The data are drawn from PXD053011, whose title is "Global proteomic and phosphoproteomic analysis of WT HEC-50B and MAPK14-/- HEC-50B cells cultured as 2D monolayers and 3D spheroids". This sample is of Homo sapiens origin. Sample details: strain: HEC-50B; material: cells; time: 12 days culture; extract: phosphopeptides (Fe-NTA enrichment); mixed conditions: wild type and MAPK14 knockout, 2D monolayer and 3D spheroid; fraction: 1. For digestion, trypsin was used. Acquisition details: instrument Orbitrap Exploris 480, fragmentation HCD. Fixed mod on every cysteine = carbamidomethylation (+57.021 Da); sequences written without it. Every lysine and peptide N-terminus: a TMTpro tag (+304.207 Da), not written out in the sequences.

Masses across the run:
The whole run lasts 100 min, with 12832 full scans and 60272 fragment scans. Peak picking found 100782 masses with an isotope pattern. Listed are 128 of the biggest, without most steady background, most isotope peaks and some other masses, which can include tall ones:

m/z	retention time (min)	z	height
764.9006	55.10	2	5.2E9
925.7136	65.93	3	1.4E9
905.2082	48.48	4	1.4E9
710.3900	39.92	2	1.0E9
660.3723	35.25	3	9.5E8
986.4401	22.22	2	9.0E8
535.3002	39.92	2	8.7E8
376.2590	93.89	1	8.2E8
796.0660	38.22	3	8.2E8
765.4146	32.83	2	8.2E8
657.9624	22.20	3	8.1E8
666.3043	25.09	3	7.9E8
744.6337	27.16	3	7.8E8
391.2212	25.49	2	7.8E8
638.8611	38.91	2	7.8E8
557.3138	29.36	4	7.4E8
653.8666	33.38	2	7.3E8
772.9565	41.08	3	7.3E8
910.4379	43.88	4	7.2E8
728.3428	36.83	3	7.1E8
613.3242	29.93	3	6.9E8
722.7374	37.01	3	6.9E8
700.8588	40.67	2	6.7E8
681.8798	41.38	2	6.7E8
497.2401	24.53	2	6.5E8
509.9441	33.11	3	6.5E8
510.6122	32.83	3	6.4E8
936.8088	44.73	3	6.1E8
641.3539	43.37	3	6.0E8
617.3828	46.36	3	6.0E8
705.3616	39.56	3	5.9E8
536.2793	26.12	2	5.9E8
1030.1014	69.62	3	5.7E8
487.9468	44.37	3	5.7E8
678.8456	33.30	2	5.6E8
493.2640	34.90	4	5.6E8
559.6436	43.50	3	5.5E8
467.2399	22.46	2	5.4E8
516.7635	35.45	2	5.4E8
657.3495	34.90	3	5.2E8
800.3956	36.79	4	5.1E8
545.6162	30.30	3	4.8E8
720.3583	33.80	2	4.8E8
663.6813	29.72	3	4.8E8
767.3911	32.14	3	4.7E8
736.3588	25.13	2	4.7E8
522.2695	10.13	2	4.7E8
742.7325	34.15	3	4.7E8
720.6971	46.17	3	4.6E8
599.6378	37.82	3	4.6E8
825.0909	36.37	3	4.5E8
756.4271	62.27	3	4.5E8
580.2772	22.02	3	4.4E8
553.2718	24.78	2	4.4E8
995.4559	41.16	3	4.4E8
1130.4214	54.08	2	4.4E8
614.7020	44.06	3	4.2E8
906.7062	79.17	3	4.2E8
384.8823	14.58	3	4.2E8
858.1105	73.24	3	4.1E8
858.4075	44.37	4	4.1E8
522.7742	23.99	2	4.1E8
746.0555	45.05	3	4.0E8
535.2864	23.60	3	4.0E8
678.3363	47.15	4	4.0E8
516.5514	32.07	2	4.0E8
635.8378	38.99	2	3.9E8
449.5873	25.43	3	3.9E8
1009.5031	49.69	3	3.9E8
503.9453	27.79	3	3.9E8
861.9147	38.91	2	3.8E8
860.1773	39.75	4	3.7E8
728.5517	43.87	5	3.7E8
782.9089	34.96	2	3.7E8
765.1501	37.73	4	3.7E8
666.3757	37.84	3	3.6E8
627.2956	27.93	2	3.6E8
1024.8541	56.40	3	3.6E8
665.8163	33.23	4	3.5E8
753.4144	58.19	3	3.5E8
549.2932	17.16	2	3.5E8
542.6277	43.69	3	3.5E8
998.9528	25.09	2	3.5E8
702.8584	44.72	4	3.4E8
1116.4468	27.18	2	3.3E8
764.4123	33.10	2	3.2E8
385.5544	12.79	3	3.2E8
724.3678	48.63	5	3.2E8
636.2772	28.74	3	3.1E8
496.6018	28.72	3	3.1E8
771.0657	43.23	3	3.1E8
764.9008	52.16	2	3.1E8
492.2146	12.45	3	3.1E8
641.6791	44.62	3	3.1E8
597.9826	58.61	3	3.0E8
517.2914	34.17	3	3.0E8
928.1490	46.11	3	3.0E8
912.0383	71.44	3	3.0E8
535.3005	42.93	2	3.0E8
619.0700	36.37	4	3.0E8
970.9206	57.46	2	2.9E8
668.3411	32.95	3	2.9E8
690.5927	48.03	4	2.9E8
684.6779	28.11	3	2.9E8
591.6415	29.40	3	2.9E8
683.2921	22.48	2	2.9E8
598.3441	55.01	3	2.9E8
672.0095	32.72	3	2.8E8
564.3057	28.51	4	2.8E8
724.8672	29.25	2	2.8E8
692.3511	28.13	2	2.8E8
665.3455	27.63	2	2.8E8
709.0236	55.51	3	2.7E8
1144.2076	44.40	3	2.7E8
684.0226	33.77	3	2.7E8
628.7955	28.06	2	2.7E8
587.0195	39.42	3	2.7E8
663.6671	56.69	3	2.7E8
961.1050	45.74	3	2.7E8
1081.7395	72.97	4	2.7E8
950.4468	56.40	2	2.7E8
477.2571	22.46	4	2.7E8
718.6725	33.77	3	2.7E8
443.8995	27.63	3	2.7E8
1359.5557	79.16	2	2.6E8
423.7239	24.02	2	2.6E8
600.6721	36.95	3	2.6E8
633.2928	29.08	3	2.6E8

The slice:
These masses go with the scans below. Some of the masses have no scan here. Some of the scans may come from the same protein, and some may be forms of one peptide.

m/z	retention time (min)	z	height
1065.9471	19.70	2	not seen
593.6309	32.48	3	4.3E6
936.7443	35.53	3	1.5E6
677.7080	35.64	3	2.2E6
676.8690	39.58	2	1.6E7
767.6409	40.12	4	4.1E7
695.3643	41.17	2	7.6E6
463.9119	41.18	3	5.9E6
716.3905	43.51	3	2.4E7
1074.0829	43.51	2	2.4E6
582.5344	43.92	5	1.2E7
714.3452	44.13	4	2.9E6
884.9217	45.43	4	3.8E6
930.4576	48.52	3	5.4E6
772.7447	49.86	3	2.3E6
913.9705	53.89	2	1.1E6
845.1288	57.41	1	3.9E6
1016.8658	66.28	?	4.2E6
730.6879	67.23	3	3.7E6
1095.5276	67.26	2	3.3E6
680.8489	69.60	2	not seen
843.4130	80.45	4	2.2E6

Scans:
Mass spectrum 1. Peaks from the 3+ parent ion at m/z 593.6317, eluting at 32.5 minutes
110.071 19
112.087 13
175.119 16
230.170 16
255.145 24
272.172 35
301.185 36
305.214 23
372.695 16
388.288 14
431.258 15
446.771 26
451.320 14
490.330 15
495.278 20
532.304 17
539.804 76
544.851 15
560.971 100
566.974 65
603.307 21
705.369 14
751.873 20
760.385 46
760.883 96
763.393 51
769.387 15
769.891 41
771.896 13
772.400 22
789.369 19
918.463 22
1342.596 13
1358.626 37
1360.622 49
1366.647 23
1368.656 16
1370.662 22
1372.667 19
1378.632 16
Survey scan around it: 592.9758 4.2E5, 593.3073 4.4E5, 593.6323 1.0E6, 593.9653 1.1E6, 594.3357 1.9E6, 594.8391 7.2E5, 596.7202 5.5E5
First choice: GS(ph)GDGEMGKPR
Assignment confidence: 99%
Next best: none found
Fragment ions: 175.12 [y1]; 272.17 [y2]; 446.77 [y5²⁺]; 539.80 [y7²⁺]; 255.15 [y2-NH3]; 431.26 [b2-H3PO4]; 603.31 [b4-H3PO4]; 789.37 [b6-H3PO4]; 705.37 [b9-H3PO4²⁺]; 560.97 [precursor-H3PO4³⁺]; 112.09 [imm(R-NH3)]; 305.21 [whole tag]

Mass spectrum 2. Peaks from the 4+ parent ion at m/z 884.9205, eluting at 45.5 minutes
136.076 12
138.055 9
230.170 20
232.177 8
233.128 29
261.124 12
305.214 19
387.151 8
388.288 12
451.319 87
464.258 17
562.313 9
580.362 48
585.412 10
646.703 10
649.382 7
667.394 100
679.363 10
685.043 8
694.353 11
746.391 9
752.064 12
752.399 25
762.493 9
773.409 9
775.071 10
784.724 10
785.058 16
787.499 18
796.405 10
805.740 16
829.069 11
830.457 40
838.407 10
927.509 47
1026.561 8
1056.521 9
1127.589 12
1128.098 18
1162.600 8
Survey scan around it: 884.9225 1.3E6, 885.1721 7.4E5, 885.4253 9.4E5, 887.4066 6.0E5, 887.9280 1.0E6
First choice: KKGS(ph)LDS(ph)DNDDSDCPYSEK
Assignment confidence: 45%
Next best: KKGS(ph)LDSDNDDS(ph)DCPYSEK - 35%; KKGSLDS(ph)DNDDS(ph)DCPYSEK - 5%
Same sequence; the site is what is uncertain.
Fragment ions for the leading candidate: 451.32 [y1]; 580.36 [y2]; 667.39 [y3]; 830.46 [y4]; 927.51 [y5]; 464.26 [y5²⁺]; 585.41 [b2²⁺]; 649.38 [y3-H2O]; 762.49 [b6-H3PO4²⁺]; 233.13 [int(PY-CO)]; 261.12 [int(PY)]; 136.08 [imm(Y)]; 305.21 [whole tag]

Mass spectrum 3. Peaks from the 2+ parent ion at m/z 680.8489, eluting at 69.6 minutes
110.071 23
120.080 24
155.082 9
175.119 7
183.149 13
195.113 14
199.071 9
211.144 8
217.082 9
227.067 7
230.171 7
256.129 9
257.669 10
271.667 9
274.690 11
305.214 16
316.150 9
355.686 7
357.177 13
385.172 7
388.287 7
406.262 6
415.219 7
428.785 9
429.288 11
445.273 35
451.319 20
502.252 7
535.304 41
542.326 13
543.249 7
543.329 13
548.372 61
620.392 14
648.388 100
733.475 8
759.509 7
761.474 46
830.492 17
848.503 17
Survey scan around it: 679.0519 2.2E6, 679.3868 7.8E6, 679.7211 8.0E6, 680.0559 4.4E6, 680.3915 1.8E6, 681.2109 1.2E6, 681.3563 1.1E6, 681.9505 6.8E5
First choice: TELISVS(ph)EV
Assignment confidence: 99%
Next best: none found
Fragment ions: 406.26 [b1]; 535.30 [b2]; 648.39 [b3]; 761.47 [b4]; 848.50 [b5]; 316.15 [y3-H3PO4]; 415.22 [y4-H3PO4]; 502.25 [y5-H3PO4]; 830.49 [b5-H2O]; 620.39 [a3]; 733.48 [a4]; 305.21 [whole tag]

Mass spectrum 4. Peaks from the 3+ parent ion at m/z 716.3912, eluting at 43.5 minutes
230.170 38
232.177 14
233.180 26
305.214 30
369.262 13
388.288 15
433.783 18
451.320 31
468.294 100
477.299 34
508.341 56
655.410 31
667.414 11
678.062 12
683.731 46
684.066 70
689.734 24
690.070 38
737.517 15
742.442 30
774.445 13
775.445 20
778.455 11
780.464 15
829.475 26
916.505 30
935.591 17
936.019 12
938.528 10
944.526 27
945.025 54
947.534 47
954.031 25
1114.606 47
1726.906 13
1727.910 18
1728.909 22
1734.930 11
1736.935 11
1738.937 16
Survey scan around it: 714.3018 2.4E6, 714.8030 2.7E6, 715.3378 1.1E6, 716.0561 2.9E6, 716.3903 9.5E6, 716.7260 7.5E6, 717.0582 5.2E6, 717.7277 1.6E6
First choice: KES(ph)PTSSSFGK
Assignment confidence: 99%
Next best: none found
Fragment ions: 451.32 [y1]; 508.34 [y2]; 655.41 [y3]; 742.44 [y4]; 829.48 [y5]; 916.51 [y6]; 1114.61 [y8]; 737.52 [b1]; 369.26 [b1²⁺]; 433.78 [b2²⁺]; 468.29 [b3-H3PO4²⁺]; 683.73 [precursor-H3PO4³⁺]; 305.21 [whole tag]; 684.07 [precursor-H3PO4³⁺ isotope]

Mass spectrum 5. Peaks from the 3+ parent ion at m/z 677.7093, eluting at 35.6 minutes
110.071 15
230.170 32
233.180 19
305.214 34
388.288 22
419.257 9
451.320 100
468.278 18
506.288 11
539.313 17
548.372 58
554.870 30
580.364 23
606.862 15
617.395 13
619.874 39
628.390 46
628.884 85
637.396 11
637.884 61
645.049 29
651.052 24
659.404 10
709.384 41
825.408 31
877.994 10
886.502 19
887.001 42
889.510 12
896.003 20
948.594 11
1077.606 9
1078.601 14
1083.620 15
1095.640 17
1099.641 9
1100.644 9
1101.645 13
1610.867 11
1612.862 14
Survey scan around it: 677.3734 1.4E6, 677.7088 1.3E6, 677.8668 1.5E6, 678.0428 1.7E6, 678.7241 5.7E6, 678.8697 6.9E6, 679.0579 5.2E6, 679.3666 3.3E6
First choice: NSSYS(ph)PQKK
Assignment confidence: 50%
Next best: NSS(ph)YSPQKK - 40%
Same sequence; the site is what is uncertain.
Fragment ions for the leading candidate: 451.32 [y1]; 554.87 [y4²⁺]; 1612.86 [y8]; 419.26 [b1]; 506.29 [b2]; 825.41 [b5-H3PO4]; 645.05 [precursor-H3PO4³⁺]; 305.21 [whole tag]

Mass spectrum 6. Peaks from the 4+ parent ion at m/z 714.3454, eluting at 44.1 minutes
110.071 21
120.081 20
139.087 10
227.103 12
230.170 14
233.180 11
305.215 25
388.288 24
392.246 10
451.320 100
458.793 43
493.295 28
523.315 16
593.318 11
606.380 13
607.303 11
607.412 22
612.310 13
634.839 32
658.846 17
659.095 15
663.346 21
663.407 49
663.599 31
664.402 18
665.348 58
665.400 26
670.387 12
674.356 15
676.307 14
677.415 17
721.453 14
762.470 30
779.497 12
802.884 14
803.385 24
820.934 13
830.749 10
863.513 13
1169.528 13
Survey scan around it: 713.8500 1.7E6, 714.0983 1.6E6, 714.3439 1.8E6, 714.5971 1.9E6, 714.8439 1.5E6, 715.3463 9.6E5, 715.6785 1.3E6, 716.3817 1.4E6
First choice: STIGVMVT(ph)AS(ph)HNPEEDNGVK selected as M+1
Assignment confidence: 85%
Next best: none found
Fragment ions: 451.32 [y1]; 607.41 [y3]; 721.45 [y4]; 392.25 [b1]; 493.30 [b2]; 606.38 [b3]; 663.41 [b4]; 762.47 [b5]; 110.07 [imm(H)]; 305.22 [whole tag]

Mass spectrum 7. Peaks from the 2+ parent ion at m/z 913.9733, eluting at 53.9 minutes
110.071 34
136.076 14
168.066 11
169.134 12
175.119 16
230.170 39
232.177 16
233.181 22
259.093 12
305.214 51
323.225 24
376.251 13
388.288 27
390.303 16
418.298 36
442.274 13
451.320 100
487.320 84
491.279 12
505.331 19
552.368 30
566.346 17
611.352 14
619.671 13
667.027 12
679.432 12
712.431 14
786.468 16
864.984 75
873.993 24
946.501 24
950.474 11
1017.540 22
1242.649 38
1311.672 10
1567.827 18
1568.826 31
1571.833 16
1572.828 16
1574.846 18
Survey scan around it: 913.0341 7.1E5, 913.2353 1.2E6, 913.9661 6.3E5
First choice: LS(ph)PQACSFTK
Assignment confidence: 99%
Next best: none found
Fragment ions: 451.32 [y1]; 552.37 [y2]; 786.47 [y4]; 946.50 [y5]; 1017.54 [y6]; 1242.65 [y8]; 418.30 [b1]; 1311.67 [y9-H3PO4]; 487.32 [b2-H3PO4]; 712.43 [b4-H3PO4]; 390.30 [a1]; 864.98 [precursor-H3PO4²⁺]; 305.21 [whole tag]

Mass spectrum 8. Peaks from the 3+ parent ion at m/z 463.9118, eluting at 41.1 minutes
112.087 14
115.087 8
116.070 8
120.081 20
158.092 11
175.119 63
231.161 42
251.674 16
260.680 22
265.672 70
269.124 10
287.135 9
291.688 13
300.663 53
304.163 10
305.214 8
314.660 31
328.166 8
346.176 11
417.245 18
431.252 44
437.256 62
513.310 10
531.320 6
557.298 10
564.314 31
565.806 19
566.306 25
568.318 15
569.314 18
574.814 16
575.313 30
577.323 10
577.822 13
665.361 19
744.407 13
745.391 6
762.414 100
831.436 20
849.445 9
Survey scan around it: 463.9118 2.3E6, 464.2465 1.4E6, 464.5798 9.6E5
First choice: RS(ph)PTFLER
Assignment confidence: 99%
Next best: none found
Fragment ions: 175.12 [y1]; 304.16 [y2]; 417.25 [y3]; 564.31 [y4]; 665.36 [y5]; 762.41 [y6]; 231.16 [b1²⁺]; 314.66 [b2²⁺]; 158.09 [y1-NH3]; 287.14 [y2-NH3]; 744.41 [y6-H2O]; 745.39 [y6-NH3]; 831.44 [y7-H3PO4]; 265.67 [b2-H3PO4²⁺]; 431.25 [precursor-H3PO4³⁺]; 328.17 [int(PTF-H2O)]; 346.18 [int(PTF)]; 112.09 [imm(R-NH3)]; 120.08 [imm(F)]; 305.21 [whole tag]

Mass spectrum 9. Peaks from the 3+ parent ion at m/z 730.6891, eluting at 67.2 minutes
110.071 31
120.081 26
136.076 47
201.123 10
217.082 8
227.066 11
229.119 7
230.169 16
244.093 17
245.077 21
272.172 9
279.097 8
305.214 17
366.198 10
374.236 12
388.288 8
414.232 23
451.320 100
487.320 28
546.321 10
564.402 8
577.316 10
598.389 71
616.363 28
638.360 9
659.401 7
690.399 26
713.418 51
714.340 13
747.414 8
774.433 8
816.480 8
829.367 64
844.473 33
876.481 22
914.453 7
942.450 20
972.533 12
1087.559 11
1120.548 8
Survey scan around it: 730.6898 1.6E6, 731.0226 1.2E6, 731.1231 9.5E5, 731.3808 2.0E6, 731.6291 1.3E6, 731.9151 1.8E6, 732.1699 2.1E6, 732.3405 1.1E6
First choice: S(ph)LEDLQDEYDFK
Assignment confidence: 99%
Next best: none found
Fragment ions: 451.32 [y1]; 598.39 [y2]; 713.42 [y3]; 876.48 [y4]; 1120.55 [y6]; 714.34 [b3]; 829.37 [b4]; 942.45 [b5]; 487.32 [b2-H3PO4]; 616.36 [b3-H3PO4]; 844.47 [b5-H3PO4]; 972.53 [b6-H3PO4]; 1087.56 [b7-H3PO4]; 914.45 [a5]; 201.12 [int(DL-CO)]; 217.08 [int(ED-CO)]; 227.07 [int(ED-H2O)]; 229.12 [int(DL)]; 244.09 [int(QD)]; 245.08 [int(ED)]; 279.10 [int(YD)]; 120.08 [imm(F)]; 136.08 [imm(Y)]; 305.21 [whole tag]

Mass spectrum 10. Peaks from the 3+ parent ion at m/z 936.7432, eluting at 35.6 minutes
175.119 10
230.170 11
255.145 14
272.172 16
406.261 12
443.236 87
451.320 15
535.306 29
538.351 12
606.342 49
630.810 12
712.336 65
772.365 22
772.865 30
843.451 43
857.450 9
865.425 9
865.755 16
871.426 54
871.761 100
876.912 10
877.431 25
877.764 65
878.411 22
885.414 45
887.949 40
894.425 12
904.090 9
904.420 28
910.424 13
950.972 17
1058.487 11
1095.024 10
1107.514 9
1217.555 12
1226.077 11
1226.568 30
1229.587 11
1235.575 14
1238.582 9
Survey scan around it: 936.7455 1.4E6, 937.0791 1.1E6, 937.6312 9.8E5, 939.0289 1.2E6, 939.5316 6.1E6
First choice: TEAPGT(ph)PEGPEPERPS(ph)PGDGNPR
Assignment confidence: 99%
Next best: none found
Fragment ions: 175.12 [y1]; 272.17 [y2]; 443.24 [y4]; 712.34 [y7]; 406.26 [b1]; 535.31 [b2]; 606.34 [b3]; 255.15 [y2-NH3]; 878.41 [y9-H3PO4]; 630.81 [y12-H3PO4²⁺]; 772.37 [y15-H3PO4²⁺]; 885.41 [y17-H3PO4²⁺]; 843.45 [b6-H3PO4]; 904.09 [precursor-H3PO4³⁺]; 772.87 [y15-H3PO4²⁺ isotope]

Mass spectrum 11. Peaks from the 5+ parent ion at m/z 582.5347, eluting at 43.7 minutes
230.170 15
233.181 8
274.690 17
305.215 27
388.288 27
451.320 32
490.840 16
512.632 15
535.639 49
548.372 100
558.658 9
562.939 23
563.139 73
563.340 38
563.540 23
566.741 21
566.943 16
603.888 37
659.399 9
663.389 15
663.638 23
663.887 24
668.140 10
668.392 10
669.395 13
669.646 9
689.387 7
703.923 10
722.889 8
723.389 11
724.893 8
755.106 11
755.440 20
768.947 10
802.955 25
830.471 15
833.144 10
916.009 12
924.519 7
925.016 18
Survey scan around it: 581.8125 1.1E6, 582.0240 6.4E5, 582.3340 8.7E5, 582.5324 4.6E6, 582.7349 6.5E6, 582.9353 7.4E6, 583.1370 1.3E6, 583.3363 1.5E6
First choice: KRPETWES(ph)PEKPK
Assignment confidence: 98%
Next best: none found
Fragment ions: 451.32 [y1]; 548.37 [y2]; 274.69 [y2²⁺]; 490.84 [y3²⁺]; 603.89 [y5²⁺]; 703.92 [b6²⁺]; 512.63 [b7³⁺]; 802.96 [b8-H3PO4²⁺]; 916.01 [b10-H3PO4²⁺]; 562.94 [precursor-H3PO4⁵⁺]; 305.22 [whole tag]; 563.14 [precursor-H3PO4⁵⁺ isotope]; 563.34 [precursor-H3PO4⁵⁺ 2nd isotope]; 563.54 [precursor-H3PO4⁵⁺ 3rd isotope]

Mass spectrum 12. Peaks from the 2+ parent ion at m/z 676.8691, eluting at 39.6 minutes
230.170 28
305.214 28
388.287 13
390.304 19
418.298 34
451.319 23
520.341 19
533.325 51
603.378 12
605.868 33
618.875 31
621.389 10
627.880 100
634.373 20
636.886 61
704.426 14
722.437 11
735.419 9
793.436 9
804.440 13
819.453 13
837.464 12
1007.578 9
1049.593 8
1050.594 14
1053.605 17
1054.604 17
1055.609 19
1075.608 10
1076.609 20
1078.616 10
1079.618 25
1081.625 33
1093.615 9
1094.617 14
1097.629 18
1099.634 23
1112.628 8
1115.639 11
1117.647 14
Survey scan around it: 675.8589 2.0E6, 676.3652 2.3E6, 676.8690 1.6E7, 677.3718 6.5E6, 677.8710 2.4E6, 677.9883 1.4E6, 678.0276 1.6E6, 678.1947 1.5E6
First choice: DLTTSDQLR
Assignment confidence: 25%
Next best: none found
Fragment ions: 533.33 [b2]; 634.37 [b3]; 735.42 [b4]; 804.44 [b5-H2O]; 305.21 [whole tag]

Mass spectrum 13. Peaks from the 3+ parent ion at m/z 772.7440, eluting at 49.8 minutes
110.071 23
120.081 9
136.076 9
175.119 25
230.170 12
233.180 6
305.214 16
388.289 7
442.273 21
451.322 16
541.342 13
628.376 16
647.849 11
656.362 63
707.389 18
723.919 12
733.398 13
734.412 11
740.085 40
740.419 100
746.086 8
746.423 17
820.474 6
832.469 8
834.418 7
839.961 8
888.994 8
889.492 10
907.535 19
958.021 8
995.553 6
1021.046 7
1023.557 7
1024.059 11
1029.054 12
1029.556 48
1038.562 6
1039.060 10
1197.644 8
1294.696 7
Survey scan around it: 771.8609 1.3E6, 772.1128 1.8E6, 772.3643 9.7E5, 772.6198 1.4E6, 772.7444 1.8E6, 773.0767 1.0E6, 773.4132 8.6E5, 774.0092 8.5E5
First choice: HVSPVT(ph)PPREVPIYANR
Assignment confidence: 85%
Next best: none found
Fragment ions: 175.12 [y1]; 733.40 [y6]; 832.47 [y7]; 656.36 [y11²⁺]; 442.27 [b1]; 541.34 [b2]; 628.38 [b3]; 1197.64 [y10-NH3]; 1294.70 [y11-NH3]; 647.85 [y11-NH3²⁺]; 888.99 [y16-H3PO4²⁺]; 907.54 [b6-H3PO4]; 740.09 [precursor-H3PO4³⁺]; 110.07 [imm(H)]; 136.08 [imm(Y)]; 305.21 [whole tag]; 740.42 [precursor-H3PO4³⁺ isotope]; 889.49 [y16-H3PO4²⁺ isotope]

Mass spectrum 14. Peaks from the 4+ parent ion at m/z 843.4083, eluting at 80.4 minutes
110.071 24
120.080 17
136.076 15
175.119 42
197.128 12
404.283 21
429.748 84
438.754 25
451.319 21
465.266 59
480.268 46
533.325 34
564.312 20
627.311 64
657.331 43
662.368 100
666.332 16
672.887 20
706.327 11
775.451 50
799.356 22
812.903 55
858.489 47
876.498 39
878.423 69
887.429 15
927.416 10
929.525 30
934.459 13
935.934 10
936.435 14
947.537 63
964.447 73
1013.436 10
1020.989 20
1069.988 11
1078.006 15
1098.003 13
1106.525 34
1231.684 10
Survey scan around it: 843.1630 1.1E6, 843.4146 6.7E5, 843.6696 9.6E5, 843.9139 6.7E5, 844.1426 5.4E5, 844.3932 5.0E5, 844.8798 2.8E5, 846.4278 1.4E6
First choice: VEELTALGNLGDMPVDFCTTRVS(ph)PAHR selected as M+1
Assignment confidence: 75%
Next best: VEELTALGNLGDMPVDFCTT(ph)RVSPAHR selected as M+1 - 5%; VEELTALGNLGDMPVDFCT(ph)TRVSPAHR selected as M+1 - 5%
Same sequence; the site is what is uncertain.
Fragment ions for the leading candidate: 175.12 [y1]; 480.27 [y4]; 927.42 [y15²⁺]; 1013.44 [y17²⁺]; 1069.99 [y18²⁺]; 404.28 [b1]; 533.33 [b2]; 662.37 [b3]; 775.45 [b4]; 876.50 [b5]; 947.54 [b6]; 1231.68 [b9]; 657.33 [y11-H3PO4²⁺]; 812.90 [y14-H3PO4²⁺]; 878.42 [y15-H3PO4²⁺]; 935.93 [y16-H3PO4²⁺]; 964.45 [y17-H3PO4²⁺]; 1020.99 [y18-H3PO4²⁺]; 1078.01 [y19-H3PO4²⁺]; 1106.53 [y20-H3PO4²⁺]; 858.49 [b5-H2O]; 929.53 [b6-H2O]; 197.13 [int(PV)]; 110.07 [imm(H)]; 120.08 [imm(F)]; 936.44 [y16-H3PO4²⁺ isotope]

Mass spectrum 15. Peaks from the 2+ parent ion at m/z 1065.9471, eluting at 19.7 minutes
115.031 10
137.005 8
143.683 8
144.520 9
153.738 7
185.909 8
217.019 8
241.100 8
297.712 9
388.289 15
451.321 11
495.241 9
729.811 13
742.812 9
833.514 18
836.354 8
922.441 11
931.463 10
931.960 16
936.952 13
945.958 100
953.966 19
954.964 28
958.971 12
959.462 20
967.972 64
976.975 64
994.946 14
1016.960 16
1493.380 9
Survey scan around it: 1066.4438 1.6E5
First choice: none found

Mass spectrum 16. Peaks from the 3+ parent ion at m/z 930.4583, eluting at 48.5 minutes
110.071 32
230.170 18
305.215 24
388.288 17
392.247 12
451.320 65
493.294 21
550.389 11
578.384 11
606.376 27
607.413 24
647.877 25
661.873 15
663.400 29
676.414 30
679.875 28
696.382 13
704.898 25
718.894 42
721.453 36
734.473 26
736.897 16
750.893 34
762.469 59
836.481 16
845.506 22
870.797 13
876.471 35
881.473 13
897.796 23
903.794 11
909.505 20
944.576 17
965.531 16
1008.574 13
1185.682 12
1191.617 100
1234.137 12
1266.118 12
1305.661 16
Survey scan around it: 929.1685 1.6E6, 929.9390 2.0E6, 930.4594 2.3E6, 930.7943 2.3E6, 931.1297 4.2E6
First choice: STIGVM(ox)VTAS(ph)HNPEEDNGVK
Assignment confidence: 70%
Next best: STIGVM(ox)VT(ph)ASHNPEEDNGVK - 30%
Same sequence; the site is what is uncertain.
Fragment ions for the leading candidate: 451.32 [y1]; 550.39 [y2]; 607.41 [y3]; 721.45 [y4]; 836.48 [y5]; 965.53 [y6]; 1191.62 [y8]; 1305.66 [y9]; 392.25 [b1]; 493.29 [b2]; 606.38 [b3]; 663.40 [b4]; 762.47 [b5]; 909.51 [b6]; 1008.57 [b7]; 845.51 [b6-CH4SO]; 944.58 [b7-CH4SO]; 750.89 [b12-H3PO4²⁺]; 578.38 [a3]; 734.47 [a5]; 897.80 [precursor-H3PO4³⁺]; 110.07 [imm(H)]; 305.22 [whole tag]

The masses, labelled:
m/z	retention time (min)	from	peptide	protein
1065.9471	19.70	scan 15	unassigned	-
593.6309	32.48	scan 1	GS(ph)GDGEMGKPR	GMDS
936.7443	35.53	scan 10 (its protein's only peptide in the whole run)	TEAPGT(ph)PEGPEPERPS(ph)PGDGNPR	SLC12A7 (rests on one peptide)
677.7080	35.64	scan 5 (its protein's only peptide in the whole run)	NSSYS(ph)PQKK (site uncertain)	FAM171B (rests on one peptide)
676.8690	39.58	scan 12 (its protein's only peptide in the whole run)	DLTTSDQLR (only a guess)	ADGRL3, if the peptide is right (rests on one peptide)
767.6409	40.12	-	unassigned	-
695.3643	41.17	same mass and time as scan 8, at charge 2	RS(ph)PTFLER	SLC4A4
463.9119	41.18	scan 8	RS(ph)PTFLER	SLC4A4
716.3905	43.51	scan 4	KES(ph)PTSSSFGK	ZNF318
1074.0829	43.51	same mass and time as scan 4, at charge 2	KES(ph)PTSSSFGK	ZNF318
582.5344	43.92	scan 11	KRPETWES(ph)PEKPK	ZNF318
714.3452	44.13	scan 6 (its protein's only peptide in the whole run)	STIGVMVT(ph)AS(ph)HNPEEDNGVK selected as M+1	PGM3 (rests on one peptide)
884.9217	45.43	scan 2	KKGS(ph)LDS(ph)DNDDSDCPYSEK (site uncertain)	SLC4A4
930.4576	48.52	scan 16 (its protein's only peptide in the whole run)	STIGVM(ox)VTAS(ph)HNPEEDNGVK (site uncertain)	PGM3 (rests on one peptide)
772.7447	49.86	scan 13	HVSPVT(ph)PPREVPIYANR	ADAM9
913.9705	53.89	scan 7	LS(ph)PQACSFTK	ZNF318
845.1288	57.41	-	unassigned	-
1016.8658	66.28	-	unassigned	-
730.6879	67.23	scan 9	S(ph)LEDLQDEYDFK	STAT1
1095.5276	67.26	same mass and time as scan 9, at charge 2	S(ph)LEDLQDEYDFK	STAT1
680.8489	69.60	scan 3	TELISVS(ph)EV	STAT1
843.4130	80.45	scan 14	VEELTALGNLGDMPVDFCTTRVS(ph)PAHR selected as M+1 (site uncertain)	ZNF318

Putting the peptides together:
- Scans 2 and 8: 2 peptides of Electrogenic sodium bicarbonate cotransporter 1 (SLC4A4, Q9Y6R1). These scans cover residues 1023-1041 and 1068-1075 of its 1079 residues.
- Scans 3 and 9: 2 peptides of Signal transducer and activator of transcription 1-alpha/beta (STAT1, P42224). These scans cover residues 162-173 and 704-712 of its 750 residues.
- Scans 4, 7, 11 and 14: 4 peptides of Zinc finger protein 318 (ZNF318, Q5VUA4). These scans cover residues 1265-1275, 1855-1864, 1964-1976 and 2008-2034 of its 2279 residues.